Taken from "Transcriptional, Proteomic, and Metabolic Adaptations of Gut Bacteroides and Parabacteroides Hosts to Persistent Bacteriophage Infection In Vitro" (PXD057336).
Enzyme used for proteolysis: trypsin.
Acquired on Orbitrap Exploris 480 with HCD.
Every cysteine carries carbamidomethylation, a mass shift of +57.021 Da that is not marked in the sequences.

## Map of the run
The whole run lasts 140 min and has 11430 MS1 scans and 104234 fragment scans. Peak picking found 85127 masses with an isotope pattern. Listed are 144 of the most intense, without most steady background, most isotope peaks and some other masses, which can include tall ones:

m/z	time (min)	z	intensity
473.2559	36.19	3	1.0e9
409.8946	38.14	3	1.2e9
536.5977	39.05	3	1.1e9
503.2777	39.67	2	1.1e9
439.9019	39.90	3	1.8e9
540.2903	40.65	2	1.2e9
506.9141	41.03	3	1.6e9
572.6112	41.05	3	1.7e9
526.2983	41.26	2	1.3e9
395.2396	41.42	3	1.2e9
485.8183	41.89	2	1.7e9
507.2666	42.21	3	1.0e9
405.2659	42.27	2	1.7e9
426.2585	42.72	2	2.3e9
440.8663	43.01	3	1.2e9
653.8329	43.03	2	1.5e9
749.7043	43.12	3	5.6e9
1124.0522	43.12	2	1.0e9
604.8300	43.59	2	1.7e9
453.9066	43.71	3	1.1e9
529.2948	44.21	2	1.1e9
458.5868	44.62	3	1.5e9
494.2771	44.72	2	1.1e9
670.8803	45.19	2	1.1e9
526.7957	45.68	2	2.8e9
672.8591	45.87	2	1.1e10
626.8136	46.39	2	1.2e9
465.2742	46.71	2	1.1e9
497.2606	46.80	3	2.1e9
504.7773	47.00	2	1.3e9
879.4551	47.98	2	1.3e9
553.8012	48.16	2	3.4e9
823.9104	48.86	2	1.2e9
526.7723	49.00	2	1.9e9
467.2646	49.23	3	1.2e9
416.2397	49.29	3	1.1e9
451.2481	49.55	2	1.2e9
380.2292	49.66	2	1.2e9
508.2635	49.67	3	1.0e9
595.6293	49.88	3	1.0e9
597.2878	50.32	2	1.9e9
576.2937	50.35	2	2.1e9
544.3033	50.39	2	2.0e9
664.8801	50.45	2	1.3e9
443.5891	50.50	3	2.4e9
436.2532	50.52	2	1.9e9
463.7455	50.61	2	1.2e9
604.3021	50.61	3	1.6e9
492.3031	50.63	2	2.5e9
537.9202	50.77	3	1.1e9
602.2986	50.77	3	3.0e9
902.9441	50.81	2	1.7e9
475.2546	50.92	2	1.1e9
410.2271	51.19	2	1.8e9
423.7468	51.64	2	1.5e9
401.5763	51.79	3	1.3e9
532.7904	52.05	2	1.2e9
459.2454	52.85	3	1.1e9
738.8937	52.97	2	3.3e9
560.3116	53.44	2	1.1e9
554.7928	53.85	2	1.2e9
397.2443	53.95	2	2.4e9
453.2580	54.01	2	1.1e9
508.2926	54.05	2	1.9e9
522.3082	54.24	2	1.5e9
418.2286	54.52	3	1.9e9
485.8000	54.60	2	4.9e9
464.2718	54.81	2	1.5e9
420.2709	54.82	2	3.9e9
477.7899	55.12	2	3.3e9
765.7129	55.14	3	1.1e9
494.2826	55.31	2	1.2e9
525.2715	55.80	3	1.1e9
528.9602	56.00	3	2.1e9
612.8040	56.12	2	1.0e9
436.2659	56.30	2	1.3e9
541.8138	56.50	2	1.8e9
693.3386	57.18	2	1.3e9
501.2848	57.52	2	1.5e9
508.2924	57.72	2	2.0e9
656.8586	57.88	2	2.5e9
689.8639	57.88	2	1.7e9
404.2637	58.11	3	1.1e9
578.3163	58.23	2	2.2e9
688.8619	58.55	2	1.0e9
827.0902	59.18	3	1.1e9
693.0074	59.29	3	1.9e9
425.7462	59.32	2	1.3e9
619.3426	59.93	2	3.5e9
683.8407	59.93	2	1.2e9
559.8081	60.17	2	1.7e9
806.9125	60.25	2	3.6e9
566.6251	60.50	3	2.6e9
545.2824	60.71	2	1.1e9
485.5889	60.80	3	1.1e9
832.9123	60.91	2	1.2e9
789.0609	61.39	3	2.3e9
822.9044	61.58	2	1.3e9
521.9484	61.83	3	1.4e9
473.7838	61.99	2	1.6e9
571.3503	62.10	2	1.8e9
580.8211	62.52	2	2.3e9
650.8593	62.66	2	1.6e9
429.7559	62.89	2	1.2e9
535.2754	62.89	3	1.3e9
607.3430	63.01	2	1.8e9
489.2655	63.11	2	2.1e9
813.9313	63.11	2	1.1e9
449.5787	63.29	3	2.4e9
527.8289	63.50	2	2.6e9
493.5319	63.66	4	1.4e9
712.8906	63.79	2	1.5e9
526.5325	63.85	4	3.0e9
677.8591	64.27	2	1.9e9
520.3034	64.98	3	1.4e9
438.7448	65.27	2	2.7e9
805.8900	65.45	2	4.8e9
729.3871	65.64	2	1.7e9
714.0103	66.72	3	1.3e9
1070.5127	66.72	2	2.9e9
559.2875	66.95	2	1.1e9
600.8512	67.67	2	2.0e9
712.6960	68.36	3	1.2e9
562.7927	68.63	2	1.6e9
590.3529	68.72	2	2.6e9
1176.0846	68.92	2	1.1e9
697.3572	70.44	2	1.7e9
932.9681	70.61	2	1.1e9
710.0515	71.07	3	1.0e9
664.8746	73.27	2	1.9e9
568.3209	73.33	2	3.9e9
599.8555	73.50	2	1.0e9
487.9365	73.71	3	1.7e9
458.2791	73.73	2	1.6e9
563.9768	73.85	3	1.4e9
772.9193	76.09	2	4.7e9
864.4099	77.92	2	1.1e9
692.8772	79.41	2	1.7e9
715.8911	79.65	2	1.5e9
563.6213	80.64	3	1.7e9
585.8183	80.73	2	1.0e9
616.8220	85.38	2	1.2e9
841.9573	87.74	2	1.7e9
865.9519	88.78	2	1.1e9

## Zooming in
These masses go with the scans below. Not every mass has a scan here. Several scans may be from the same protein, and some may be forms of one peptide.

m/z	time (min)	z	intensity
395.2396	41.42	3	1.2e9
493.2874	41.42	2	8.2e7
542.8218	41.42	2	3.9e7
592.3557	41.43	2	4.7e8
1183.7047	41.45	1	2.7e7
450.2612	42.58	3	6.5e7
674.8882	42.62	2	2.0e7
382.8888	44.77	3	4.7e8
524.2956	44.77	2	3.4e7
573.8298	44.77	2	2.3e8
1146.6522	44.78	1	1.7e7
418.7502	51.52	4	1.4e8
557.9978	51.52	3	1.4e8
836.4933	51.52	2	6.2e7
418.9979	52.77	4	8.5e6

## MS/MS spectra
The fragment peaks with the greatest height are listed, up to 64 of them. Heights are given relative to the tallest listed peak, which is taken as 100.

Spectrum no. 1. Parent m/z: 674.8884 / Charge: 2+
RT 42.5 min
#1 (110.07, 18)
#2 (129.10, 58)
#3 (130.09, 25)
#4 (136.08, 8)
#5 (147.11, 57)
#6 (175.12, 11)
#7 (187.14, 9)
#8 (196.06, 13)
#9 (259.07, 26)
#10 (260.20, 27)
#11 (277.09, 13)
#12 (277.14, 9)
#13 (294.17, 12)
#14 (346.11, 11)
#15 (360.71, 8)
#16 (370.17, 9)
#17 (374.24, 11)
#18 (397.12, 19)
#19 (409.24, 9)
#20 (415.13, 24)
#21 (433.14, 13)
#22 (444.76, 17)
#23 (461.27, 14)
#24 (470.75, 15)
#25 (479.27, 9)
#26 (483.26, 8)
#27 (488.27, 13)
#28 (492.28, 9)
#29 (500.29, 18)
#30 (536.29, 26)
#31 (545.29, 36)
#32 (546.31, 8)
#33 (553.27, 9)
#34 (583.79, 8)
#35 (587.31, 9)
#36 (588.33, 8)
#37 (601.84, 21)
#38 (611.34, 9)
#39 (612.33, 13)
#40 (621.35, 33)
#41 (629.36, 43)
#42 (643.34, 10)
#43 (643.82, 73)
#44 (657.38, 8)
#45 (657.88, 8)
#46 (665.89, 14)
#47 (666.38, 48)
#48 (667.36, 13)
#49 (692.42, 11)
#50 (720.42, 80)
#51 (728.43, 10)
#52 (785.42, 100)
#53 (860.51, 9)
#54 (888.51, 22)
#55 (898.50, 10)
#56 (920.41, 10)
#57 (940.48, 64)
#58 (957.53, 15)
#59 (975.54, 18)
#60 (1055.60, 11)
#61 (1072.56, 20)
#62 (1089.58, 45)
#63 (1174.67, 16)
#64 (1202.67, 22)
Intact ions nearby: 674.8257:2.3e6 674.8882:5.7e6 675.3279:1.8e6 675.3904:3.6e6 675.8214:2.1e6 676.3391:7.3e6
Interpretation: HRVVEVPASNLK
Match probability: 99%
Next best: none close
From: Small ribosomal subunit protein uS8 (rpsH, A0A139L2R7, Bacteroides intestinalis)
Ion assignments: 110.07 immonium H; 129.10 y1-H2O; 130.09 y1-NH3; 147.11 y1; 260.20 y2; 277.14 b2-NH3; 294.17 b2; 360.71 b6++; 370.17 PASN internal; 374.24 y3; 409.24 b7++; 444.76 b8++; 461.27 y4; 479.27 b9-H2O++; 488.27 b9++; 536.29 b10-H2O++; 545.29 b10++; 601.84 b11++; 621.35 b5; 629.36 y6; 665.89 parent-H2O++; 692.42 a6; 720.42 b6; 728.43 y7; 860.51 a8; 888.51 b8; 957.53 b9-H2O; 975.54 b9; 1055.60 y10; 1072.56 b10-NH3; 1089.58 b10; 1174.67 a11; 1202.67 b11

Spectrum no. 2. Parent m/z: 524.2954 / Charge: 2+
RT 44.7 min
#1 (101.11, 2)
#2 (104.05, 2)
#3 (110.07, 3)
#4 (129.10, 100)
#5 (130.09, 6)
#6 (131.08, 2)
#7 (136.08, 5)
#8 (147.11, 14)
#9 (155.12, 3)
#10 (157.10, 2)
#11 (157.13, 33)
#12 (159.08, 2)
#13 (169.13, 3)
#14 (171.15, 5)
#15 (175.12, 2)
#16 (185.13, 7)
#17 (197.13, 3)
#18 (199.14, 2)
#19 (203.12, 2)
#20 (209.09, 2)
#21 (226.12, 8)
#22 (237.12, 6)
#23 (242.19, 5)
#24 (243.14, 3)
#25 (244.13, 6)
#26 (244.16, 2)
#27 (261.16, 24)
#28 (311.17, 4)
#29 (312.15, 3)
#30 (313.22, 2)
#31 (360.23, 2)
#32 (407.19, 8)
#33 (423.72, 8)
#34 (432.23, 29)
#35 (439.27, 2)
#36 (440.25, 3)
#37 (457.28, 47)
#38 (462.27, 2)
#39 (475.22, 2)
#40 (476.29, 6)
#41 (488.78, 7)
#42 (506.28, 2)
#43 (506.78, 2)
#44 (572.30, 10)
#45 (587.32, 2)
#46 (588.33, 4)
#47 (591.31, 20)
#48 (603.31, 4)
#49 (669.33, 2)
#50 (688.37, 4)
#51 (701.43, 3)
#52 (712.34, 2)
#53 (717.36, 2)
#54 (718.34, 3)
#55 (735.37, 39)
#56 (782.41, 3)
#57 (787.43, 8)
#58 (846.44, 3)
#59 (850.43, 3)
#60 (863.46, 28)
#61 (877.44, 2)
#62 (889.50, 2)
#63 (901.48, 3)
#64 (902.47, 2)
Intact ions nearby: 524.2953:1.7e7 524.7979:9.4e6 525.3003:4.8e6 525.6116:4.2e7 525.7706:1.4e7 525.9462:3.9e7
Interpretation: ALKYDPVNK
Match probability: 99%
Next best: none close
From: Small ribosomal subunit protein uS8 (rpsH, A0A139L2R7, Bacteroides intestinalis)
Ion assignments: 101.11 immonium K; 129.10 y1-H2O; 130.09 y1-NH3; 136.08 immonium Y; 147.11 y1; 157.13 a2; 169.13 PV-CO internal; 185.13 b2; 197.13 PV internal; 242.19 LK internal; 243.14 y2-H2O; 244.13 y2-NH3; 261.16 y2; 311.17 PVN internal; 312.15 DPV internal; 313.22 b3; 360.23 y3; 407.19 KYD internal; 423.72 y7-NH3++; 432.23 y7++; 439.27 y4-H2O; 440.25 y4-NH3; 457.28 y4; 475.22 YDPV internal; 476.29 b4; 488.78 y8++; 572.30 y5; 591.31 b5; 688.37 b6; 717.36 y6-H2O; 718.34 y6-NH3; 735.37 y6; 787.43 b7; 846.44 y7-NH3; 863.46 y7; 901.48 b8

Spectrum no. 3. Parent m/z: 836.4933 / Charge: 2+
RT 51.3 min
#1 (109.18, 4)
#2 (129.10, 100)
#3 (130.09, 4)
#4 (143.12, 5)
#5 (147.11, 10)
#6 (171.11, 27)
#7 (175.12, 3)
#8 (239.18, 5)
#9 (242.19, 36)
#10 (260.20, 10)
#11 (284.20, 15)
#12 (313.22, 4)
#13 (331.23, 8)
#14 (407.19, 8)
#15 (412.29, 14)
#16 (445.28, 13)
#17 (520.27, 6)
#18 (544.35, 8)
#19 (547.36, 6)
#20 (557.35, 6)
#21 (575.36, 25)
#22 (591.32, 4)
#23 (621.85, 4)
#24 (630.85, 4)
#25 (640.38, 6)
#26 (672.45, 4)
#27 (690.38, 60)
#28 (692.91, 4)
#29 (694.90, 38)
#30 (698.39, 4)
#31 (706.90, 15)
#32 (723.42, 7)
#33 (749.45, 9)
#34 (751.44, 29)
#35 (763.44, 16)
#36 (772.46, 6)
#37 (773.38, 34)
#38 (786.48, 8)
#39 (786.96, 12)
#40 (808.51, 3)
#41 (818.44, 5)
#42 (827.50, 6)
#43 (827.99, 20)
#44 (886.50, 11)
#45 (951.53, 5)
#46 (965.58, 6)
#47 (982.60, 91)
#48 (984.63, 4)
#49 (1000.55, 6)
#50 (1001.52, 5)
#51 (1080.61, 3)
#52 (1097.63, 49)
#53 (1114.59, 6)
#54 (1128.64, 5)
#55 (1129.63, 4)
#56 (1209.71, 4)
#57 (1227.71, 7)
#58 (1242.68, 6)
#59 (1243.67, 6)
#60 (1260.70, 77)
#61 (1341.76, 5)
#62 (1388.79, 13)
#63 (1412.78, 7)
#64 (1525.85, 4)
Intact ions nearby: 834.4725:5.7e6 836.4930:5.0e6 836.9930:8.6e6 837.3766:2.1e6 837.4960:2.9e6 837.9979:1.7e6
Interpretation: VALKYDPVNKVNAIK
Match probability: 99%
Next best: none close
From: Small ribosomal subunit protein uS8 (rpsH, A0A139L2R7, Bacteroides intestinalis)
Ion assignments: 129.10 y1-H2O; 130.09 y1-NH3; 143.12 a2; 147.11 y1; 171.11 b2; 242.19 y2-H2O; 260.20 y2; 284.20 b3; 313.22 y3-H2O; 331.23 y3; 407.19 KYD internal; 412.29 b4; 445.28 y4; 520.27 LKYD internal; 544.35 y5; 547.36 a5; 557.35 b5-H2O; 575.36 b5; 621.85 y11-H2O++; 630.85 y11++; 690.38 b6; 694.90 y12++; 698.39 b13-NH3++; 706.90 b13++; 751.44 y13++; 763.44 b14++; 786.48 y7; 786.96 y14++; 827.99 parent-NH3++; 886.50 b8; 965.58 y9-NH3; 982.60 y9; 1000.55 b9; 1080.61 y10-NH3; 1097.63 y10; 1128.64 b10; 1227.71 b11; 1242.68 y11-H2O; 1243.67 y11-NH3; 1260.70 y11; 1341.76 b12; 1388.79 y12; 1412.78 b13

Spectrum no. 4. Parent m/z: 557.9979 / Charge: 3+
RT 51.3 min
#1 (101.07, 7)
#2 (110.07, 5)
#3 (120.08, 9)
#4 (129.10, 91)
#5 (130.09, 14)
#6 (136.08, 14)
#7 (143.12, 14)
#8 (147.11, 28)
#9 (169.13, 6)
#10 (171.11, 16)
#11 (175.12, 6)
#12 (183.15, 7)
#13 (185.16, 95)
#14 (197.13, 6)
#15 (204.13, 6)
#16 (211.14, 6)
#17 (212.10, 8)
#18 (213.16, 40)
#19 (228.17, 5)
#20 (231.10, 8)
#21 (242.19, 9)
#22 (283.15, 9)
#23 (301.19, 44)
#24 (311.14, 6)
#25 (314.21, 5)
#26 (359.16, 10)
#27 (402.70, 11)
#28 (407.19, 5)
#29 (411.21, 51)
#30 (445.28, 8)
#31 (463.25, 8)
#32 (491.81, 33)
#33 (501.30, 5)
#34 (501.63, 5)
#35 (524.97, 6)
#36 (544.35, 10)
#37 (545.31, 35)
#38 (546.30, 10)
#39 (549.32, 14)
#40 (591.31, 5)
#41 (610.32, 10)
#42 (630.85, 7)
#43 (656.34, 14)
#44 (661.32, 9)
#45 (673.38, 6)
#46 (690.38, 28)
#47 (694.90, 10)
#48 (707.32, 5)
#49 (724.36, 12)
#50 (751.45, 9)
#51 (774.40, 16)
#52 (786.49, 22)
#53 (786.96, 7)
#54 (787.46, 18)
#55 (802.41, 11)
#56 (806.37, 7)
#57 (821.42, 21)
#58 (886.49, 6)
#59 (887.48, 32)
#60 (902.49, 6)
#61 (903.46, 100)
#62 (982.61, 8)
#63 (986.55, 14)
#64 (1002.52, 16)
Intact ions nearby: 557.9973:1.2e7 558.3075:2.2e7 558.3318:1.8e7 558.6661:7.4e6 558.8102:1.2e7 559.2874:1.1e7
The same neutral mass as scan 3, at another charge and at about the same time. Shared peaks include that scan's y4, y5, y7, y9, y11++, y12++, y13++ and y14++.
Interpretation: VALKYDPVNKVNAIK
Match probability: 99%
Next best: none close
From: Small ribosomal subunit protein uS8 (rpsH, A0A139L2R7, Bacteroides intestinalis)
Ion assignments: 129.10 y1-H2O; 130.09 y1-NH3; 136.08 immonium Y; 143.12 a2; 147.11 y1; 171.11 b2; 242.19 y2-H2O; 314.21 y3-NH3; 407.19 KYD internal; 445.28 y4; 491.81 y9++; 524.97 y14+++; 544.35 y5; 549.32 y10++; 630.85 y11++; 690.38 b6; 694.90 y12++; 751.45 y13++; 786.49 y7; 786.96 y14++; 982.61 y9
Probable co-eluting peptide: IVTEQPFPGK (2+), giving 204.13 y2; 213.16 b2; 301.19 y3; 545.31 y5; 802.41 y7; 903.46 y8; 1002.52 y9

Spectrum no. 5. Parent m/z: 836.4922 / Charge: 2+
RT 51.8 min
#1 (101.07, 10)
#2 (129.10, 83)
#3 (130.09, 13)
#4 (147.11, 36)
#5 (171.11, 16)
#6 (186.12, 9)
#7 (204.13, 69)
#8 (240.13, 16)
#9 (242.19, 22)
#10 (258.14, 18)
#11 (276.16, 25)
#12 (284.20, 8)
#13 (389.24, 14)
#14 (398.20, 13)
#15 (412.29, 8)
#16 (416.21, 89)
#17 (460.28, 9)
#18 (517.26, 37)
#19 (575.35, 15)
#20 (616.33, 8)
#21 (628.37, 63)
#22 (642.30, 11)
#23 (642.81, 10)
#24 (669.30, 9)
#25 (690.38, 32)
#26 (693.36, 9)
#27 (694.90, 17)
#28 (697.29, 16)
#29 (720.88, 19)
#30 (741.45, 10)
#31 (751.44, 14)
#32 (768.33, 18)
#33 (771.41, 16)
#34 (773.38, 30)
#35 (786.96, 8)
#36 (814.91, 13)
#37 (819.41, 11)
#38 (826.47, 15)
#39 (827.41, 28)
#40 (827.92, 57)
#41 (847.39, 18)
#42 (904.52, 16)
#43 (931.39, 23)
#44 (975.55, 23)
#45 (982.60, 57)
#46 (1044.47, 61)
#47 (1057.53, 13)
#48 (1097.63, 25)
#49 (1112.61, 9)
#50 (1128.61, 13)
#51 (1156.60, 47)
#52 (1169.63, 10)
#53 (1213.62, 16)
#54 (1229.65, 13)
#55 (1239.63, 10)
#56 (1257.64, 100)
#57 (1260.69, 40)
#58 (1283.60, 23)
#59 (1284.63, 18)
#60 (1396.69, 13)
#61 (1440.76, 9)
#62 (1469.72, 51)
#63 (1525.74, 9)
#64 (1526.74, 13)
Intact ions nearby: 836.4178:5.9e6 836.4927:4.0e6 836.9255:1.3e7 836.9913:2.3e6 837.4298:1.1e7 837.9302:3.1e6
The same neutral mass as scan 4, in a different charge state and at about the same time. Shared peaks include scan 4's b2, b6, y1, y9, y12++, y13++ and y14++.
Interpretation: VALKYDPVNKVNAIK
Match probability: 99%
Next best: none close
From: Small ribosomal subunit protein uS8 (rpsH, A0A139L2R7, Bacteroides intestinalis)
Ion assignments: 129.10 y1-H2O; 130.09 y1-NH3; 147.11 y1; 171.11 b2; 242.19 y2-H2O; 284.20 b3; 412.29 b4; 575.35 b5; 690.38 b6; 694.90 y12++; 751.44 y13++; 786.96 y14++; 982.60 y9; 1097.63 y10; 1260.69 y11
Probable co-eluting peptide: GTQTDGHAYIPAAIEK (2+), giving 276.16 y2; 389.24 y3; 460.28 y4; 628.37 y6; 697.29 b7; 741.45 y7; 768.33 b8; 904.52 y8; 931.39 b9; 975.55 y9; 1044.47 b10; 1112.61 y10; 1169.63 y11; 1283.60 b13; 1396.69 b14

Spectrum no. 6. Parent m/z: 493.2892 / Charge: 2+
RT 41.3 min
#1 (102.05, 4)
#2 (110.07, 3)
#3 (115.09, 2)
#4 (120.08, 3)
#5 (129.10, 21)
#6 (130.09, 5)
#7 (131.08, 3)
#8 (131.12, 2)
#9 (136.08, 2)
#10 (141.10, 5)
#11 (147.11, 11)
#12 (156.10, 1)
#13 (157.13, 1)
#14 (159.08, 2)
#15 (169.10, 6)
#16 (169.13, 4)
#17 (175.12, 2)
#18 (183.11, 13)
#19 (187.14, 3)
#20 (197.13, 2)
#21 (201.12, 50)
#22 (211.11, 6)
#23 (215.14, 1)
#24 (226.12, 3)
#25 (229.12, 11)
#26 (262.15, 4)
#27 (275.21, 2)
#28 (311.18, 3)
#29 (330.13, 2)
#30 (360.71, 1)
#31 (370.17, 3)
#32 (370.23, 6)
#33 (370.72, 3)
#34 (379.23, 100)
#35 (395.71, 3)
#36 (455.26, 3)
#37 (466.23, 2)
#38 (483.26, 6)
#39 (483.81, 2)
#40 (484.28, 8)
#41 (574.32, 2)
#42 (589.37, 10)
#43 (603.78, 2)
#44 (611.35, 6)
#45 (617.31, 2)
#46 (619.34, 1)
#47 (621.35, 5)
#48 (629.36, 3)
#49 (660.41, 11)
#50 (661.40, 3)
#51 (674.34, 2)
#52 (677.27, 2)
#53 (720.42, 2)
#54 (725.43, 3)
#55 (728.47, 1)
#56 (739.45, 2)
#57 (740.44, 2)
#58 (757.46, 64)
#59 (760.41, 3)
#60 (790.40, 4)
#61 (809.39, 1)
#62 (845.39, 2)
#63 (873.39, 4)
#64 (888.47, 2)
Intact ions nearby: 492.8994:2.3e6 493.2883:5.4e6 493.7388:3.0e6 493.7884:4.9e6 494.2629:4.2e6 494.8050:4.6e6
Interpretation: EVPASNLKK
Match probability: 99%
Next best: none close
From: Small ribosomal subunit protein uS8 (rpsH, A0A139L2R7, Bacteroides intestinalis)
Ion assignments: 102.05 a1; 129.10 y1-H2O; 130.09 y1-NH3; 131.08 AS-CO internal; 141.10 PA-CO internal; 147.11 y1; 159.08 AS internal; 169.10 PA internal; 169.13 VP-CO internal; 197.13 VP internal; 201.12 a2; 211.11 b2-H2O; 229.12 b2; 275.21 y2; 370.17 PASN internal; 370.23 y7-H2O++; 379.23 y7++; 466.23 b5-H2O; 483.26 PASNL internal; 484.28 parent-H2O++; 589.37 y5; 611.35 PASNLK internal; 660.41 y6; 739.45 y7-H2O; 757.46 y7

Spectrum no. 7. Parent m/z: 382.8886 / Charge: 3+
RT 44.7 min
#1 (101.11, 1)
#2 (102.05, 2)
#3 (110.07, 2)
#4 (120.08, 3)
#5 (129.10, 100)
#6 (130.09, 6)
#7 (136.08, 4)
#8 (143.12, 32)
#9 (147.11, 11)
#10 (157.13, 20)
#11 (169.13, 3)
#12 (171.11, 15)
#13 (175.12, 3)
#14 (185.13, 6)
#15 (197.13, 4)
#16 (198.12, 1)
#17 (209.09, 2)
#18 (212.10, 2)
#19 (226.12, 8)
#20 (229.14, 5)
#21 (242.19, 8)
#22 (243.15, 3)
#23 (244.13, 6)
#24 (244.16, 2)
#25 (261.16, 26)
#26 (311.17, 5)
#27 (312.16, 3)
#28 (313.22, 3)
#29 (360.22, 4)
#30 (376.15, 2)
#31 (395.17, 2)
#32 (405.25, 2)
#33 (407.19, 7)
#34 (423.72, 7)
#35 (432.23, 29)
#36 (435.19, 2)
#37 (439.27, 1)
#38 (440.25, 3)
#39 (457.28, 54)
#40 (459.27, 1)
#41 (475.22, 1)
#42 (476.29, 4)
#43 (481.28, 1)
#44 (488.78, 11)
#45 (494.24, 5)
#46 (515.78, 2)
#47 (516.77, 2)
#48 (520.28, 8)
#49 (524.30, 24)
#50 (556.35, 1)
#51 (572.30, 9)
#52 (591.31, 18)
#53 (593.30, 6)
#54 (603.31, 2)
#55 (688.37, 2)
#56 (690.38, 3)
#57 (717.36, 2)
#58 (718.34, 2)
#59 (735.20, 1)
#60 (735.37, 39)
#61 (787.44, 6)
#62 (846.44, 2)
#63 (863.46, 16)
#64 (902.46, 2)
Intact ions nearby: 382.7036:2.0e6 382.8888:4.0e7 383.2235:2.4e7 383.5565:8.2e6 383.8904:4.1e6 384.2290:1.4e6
Compared with scan 2, this peptide measures about 99.07 Da heavier. The two peak together, so the shorter may have broken off the longer in the ion source. The peaks in common include scan 2's y2, y3, y4, y5, y6, y7, y7++ and y8++. Moved by the same mass: that scan's b5 to 690.38 (b6 here), b6 to 787.44 (b7 here).
Interpretation: VALKYDPVNK
Match probability: 99%
Next best: none close
From: Small ribosomal subunit protein uS8 (rpsH, A0A139L2R7, Bacteroides intestinalis)
Ion assignments: 101.11 immonium K; 129.10 y1-H2O; 130.09 y1-NH3; 136.08 immonium Y; 143.12 a2; 147.11 y1; 157.13 AL-CO internal; 169.13 PV-CO internal; 171.11 b2; 185.13 AL internal; 197.13 PV internal; 229.14 y4++; 242.19 LK internal; 243.15 y2-H2O; 244.13 y2-NH3; 261.16 y2; 311.17 PVN internal; 312.16 DPV internal; 313.22 ALK internal; 360.22 y3; 376.15 YDP internal; 405.25 LKY internal; 407.19 KYD internal; 423.72 y7-NH3++; 432.23 y7++; 439.27 y4-H2O; 440.25 y4-NH3; 457.28 y4; 475.22 YDPV internal; 476.29 ALKY internal; 488.78 y8++; 515.78 y9-NH3++; 520.28 LKYD internal; 524.30 y9++; 572.30 y5; 690.38 b6; 717.36 y6-H2O; 718.34 y6-NH3; 735.37 y6; 787.44 b7; 846.44 y7-NH3; 863.46 y7

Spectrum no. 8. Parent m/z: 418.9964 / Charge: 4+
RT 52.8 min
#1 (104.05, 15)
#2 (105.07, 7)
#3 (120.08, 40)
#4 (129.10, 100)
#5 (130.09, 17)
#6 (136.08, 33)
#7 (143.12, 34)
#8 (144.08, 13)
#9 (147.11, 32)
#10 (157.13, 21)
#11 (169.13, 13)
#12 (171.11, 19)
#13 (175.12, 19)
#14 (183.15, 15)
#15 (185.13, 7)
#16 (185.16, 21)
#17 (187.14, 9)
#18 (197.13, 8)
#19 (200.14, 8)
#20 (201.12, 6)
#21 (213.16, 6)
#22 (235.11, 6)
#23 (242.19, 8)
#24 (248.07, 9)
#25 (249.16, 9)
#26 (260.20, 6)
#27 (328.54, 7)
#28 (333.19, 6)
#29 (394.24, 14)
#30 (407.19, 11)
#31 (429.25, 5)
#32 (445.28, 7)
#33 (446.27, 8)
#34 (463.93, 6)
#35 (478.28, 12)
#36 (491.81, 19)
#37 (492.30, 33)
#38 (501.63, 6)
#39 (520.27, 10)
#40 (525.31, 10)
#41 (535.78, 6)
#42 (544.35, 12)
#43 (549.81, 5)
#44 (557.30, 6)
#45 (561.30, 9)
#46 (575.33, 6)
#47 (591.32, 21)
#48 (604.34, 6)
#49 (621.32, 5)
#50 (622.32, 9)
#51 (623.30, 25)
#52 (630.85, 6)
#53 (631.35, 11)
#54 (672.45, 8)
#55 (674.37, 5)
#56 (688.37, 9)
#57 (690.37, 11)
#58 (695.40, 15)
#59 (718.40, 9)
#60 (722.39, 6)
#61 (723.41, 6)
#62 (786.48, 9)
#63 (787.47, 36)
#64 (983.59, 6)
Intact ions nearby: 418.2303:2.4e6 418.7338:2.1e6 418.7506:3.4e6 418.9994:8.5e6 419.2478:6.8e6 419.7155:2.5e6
Relative to scan 3, the neutral mass is about 0.98 Da heavier. The peaks in common include scan 3's b2, y1, y2, y4 and y5. Moved by the same mass, divided by the ion's charge: that scan's y7 to 787.47, y9 to 983.59, y11++ to 631.35, y12++ to 695.40.
Interpretation: VALKYDPVN[Deamidated]KVNAIK
Match probability: 99%
Next best: none close
From: Small ribosomal subunit protein uS8 (rpsH, A0A139L2R7, Bacteroides intestinalis)
Ion assignments: 129.10 y1-H2O; 130.09 y1-NH3; 136.08 immonium Y; 143.12 a2; 147.11 y1; 171.11 b2; 242.19 y2-H2O; 260.20 y2; 328.54 y9+++; 394.24 y7++; 407.19 KYD internal; 445.28 y4; 463.93 y12+++; 492.30 y9++; 501.63 y13+++; 525.31 y14+++; 544.35 y5; 549.81 y10++; 631.35 y11++; 672.45 y6; 695.40 y12++; 787.47 y7; 983.59 y9

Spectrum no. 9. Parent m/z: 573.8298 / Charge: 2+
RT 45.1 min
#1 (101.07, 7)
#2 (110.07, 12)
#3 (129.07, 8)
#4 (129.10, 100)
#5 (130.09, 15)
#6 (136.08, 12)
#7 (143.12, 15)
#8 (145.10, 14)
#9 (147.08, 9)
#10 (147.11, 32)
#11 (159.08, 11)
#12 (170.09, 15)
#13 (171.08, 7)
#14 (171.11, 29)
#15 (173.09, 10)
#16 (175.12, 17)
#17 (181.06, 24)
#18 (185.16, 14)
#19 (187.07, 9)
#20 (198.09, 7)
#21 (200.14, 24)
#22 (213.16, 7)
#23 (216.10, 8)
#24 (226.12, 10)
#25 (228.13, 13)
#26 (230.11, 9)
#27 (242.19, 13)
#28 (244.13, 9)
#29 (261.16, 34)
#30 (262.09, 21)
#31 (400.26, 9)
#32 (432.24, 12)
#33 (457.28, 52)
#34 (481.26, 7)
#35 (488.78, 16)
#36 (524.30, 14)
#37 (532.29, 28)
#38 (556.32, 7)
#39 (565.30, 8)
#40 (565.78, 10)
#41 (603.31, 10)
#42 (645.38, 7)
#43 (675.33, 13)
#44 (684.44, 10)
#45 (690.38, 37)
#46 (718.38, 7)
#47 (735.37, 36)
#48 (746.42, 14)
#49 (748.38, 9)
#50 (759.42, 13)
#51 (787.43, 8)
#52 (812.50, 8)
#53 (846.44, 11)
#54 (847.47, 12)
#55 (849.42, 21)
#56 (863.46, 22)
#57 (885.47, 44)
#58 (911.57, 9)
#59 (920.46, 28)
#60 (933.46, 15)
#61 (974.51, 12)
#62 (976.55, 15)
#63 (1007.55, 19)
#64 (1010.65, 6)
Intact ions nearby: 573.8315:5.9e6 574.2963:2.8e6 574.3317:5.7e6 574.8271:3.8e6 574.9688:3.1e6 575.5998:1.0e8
The same neutral mass as scan 7, in a different charge state and at about the same time. Recurring here: that scan's y1, y2, y4, y6, y7, y7++, y8++ and y9++.
Interpretation: VALKYDPVNK
Match probability: 99%
Next best: none close
From: Small ribosomal subunit protein uS8 (rpsH, A0A139L2R7, Bacteroides intestinalis)
Ion assignments: 129.10 y1-H2O; 130.09 y1-NH3; 136.08 immonium Y; 143.12 a2; 147.11 y1; 171.11 b2; 244.13 y2-NH3; 261.16 y2; 432.24 y7++; 457.28 y4; 488.78 y8++; 524.30 y9++; 690.38 b6; 735.37 y6; 787.43 b7; 863.46 y7; 976.55 y8
Probable co-eluting peptide: SSTSCSVVVQGVKPGVK (3+), giving 400.26 y4; 684.44 y7; 812.50 y8; 911.57 y9

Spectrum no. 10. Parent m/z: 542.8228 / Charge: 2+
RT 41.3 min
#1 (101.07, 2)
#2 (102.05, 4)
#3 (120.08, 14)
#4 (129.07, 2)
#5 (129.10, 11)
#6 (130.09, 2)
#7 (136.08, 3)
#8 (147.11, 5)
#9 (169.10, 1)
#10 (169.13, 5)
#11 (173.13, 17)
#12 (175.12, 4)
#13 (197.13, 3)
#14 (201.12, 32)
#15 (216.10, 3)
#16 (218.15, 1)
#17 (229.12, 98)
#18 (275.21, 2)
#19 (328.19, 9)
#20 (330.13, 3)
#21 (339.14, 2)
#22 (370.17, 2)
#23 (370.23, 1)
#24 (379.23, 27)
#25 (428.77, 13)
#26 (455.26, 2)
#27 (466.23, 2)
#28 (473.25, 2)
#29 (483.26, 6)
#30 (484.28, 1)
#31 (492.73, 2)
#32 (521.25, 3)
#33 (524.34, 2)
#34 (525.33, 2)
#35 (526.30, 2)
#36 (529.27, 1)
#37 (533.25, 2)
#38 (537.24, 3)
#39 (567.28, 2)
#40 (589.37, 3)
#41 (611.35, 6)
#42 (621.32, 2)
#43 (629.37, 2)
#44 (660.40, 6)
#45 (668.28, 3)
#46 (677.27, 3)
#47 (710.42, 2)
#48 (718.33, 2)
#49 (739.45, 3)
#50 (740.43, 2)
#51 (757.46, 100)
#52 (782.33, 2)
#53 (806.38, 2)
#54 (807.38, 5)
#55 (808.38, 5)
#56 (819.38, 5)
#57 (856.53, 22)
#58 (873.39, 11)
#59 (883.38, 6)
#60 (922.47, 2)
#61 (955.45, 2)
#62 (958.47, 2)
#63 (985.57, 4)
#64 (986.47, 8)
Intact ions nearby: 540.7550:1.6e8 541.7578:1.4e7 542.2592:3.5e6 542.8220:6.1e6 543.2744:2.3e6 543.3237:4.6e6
Relative to scan 6, this peptide measures about 99.07 Da heavier. The two peak together, so the shorter may have broken off the longer in the ion source. Shared peaks include scan 6's y1, y2, y5, y6, y7 and y7++. Shifted by that mass: scan 6's b2 to 328.19 (b3 here).
Interpretation: VEVPASNLKK
Match probability: 99%
Next best: none close
From: Small ribosomal subunit protein uS8 (rpsH, A0A139L2R7, Bacteroides intestinalis)
Ion assignments: 102.05 immonium E; 129.10 y1-H2O; 130.09 y1-NH3; 147.11 y1; 169.10 PA internal; 169.13 VP-CO internal; 197.13 VP internal; 201.12 a2; 229.12 b2; 275.21 y2; 328.19 b3; 370.17 PASN internal; 370.23 y7-H2O++; 379.23 y7++; 428.77 y8++; 483.26 PASNL internal; 589.37 y5; 611.35 PASNLK internal; 660.40 y6; 739.45 y7-H2O; 740.43 y7-NH3; 757.46 y7; 856.53 y8; 985.57 y9

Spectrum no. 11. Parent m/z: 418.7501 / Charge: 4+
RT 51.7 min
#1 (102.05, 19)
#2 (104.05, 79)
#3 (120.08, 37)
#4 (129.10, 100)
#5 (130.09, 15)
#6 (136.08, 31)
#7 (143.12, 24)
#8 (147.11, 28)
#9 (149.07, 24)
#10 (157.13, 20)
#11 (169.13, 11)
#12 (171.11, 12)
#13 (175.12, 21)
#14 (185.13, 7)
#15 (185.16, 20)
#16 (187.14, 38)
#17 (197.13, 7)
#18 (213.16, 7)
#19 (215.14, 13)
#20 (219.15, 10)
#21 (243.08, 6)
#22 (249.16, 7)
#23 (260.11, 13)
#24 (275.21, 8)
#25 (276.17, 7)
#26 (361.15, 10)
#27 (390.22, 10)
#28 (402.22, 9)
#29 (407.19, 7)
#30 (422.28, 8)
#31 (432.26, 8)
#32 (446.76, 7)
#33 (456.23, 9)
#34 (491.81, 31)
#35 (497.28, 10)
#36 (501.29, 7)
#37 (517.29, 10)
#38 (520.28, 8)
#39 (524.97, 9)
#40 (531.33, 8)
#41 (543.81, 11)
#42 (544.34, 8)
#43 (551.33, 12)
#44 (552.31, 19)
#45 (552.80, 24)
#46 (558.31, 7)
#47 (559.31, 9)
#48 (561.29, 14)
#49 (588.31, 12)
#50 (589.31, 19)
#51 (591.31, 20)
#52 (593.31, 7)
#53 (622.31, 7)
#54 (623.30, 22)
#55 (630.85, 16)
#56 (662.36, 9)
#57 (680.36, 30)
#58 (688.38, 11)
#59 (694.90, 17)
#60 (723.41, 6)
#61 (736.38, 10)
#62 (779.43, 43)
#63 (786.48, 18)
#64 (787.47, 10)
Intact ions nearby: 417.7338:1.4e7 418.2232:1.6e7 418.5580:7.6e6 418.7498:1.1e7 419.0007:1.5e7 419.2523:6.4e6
Same neutral mass as scan 4, in a different charge state and at about the same time. Recurring here: that scan's b2, y1, y5, y7, y9++, y11++, y12++ and y14+++.
Interpretation: VALKYDPVNKVNAIK
Match probability: 99%
Next best: none close
From: Small ribosomal subunit protein uS8 (rpsH, A0A139L2R7, Bacteroides intestinalis)
Ion assignments: 129.10 y1-H2O; 130.09 y1-NH3; 136.08 immonium Y; 143.12 a2; 147.11 y1; 171.11 b2; 407.19 KYD internal; 491.81 y9++; 501.29 y13+++; 520.28 LKYD internal; 524.97 y14+++; 544.34 y5; 630.85 y11++; 694.90 y12++; 786.48 y7

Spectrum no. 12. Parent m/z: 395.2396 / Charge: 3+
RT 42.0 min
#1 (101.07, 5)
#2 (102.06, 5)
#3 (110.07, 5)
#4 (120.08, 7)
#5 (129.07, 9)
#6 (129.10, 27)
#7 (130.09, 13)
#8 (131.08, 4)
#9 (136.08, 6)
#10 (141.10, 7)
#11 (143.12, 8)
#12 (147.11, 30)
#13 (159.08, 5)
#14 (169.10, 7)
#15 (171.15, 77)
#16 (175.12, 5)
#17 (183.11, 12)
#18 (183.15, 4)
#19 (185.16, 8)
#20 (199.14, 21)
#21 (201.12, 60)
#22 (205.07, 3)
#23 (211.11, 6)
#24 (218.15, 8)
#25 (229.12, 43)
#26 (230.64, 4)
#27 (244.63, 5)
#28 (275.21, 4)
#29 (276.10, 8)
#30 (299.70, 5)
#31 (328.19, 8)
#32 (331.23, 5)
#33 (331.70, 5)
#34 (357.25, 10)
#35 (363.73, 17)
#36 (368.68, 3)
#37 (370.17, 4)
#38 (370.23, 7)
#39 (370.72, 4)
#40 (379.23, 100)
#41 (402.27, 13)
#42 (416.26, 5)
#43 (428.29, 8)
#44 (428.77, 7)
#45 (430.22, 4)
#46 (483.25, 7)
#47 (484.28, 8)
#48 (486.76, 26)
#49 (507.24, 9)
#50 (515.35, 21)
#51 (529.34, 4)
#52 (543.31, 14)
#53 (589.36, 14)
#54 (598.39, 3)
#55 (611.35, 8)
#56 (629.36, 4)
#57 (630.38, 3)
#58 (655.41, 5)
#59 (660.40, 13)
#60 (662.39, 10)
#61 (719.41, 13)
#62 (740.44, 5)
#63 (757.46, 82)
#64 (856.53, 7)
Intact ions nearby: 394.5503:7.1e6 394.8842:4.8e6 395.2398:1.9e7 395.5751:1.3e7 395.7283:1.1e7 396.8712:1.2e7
Relative to scan 10, this peptide measures about 99.07 Da heavier. The two peak together, so the shorter may have broken off the longer in the ion source. Recurring here: scan 10's y1, y2, y5, y6, y7, y7++, y8 and y8++. Shifted by that mass: scan 10's b2 to 328.19 (b3 here).
Interpretation: VVEVPASNLKK
Match probability: 99%
Next best: none close
From: Small ribosomal subunit protein uS8 (rpsH, A0A139L2R7, Bacteroides intestinalis)
Ion assignments: 102.06 immonium E; 129.10 y1-H2O; 130.09 y1-NH3; 131.08 AS-CO internal; 141.10 PA-CO internal; 147.11 y1; 159.08 AS internal; 169.10 PA internal; 171.15 a2; 199.14 b2; 201.12 VE-CO internal; 211.11 VE-H2O internal; 229.12 VE internal; 275.21 y2; 328.19 b3; 370.17 PASN internal; 370.23 y7-H2O++; 379.23 y7++; 428.77 y8++; 483.25 PASNL internal; 484.28 y9-H2O++; 589.36 y5; 611.35 PASNLK internal; 660.40 y6; 757.46 y7; 856.53 y8
Probable co-eluting peptide: AGM[Oxidation]IALAK (2+), giving 129.07 b2; 218.15 y2; 276.10 b3; 331.23 y3; 402.27 y4; 515.35 y5; 662.39 y6; 719.41 y7

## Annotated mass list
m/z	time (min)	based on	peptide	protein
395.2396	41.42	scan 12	VVEVPASNLKK	rpsH
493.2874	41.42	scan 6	EVPASNLKK	rpsH
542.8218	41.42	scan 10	VEVPASNLKK	rpsH
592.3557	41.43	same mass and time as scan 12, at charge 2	VVEVPASNLKK	rpsH
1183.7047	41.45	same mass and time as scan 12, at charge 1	VVEVPASNLKK	rpsH
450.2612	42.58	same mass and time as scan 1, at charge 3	HRVVEVPASNLK	rpsH
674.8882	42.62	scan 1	HRVVEVPASNLK	rpsH
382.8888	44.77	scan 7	VALKYDPVNK	rpsH
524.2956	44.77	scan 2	ALKYDPVNK	rpsH
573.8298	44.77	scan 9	VALKYDPVNK	rpsH
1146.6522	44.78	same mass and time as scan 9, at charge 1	VALKYDPVNK	rpsH
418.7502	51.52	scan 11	VALKYDPVNKVNAIK	rpsH
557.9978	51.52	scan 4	VALKYDPVNKVNAIK	rpsH
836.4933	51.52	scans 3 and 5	VALKYDPVNKVNAIK	rpsH
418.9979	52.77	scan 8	VALKYDPVN[Deamidated]KVNAIK	rpsH

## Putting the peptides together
- Scans 1, 2, 3, 4, 5, 6, 7, 8, 9, 10, 11 and 12: 7 peptides of Small ribosomal subunit protein uS8 (rpsH, A0A139L2R7, Bacteroides intestinalis). These scans cover residues 20-32 and 60-74 of its 131 residues.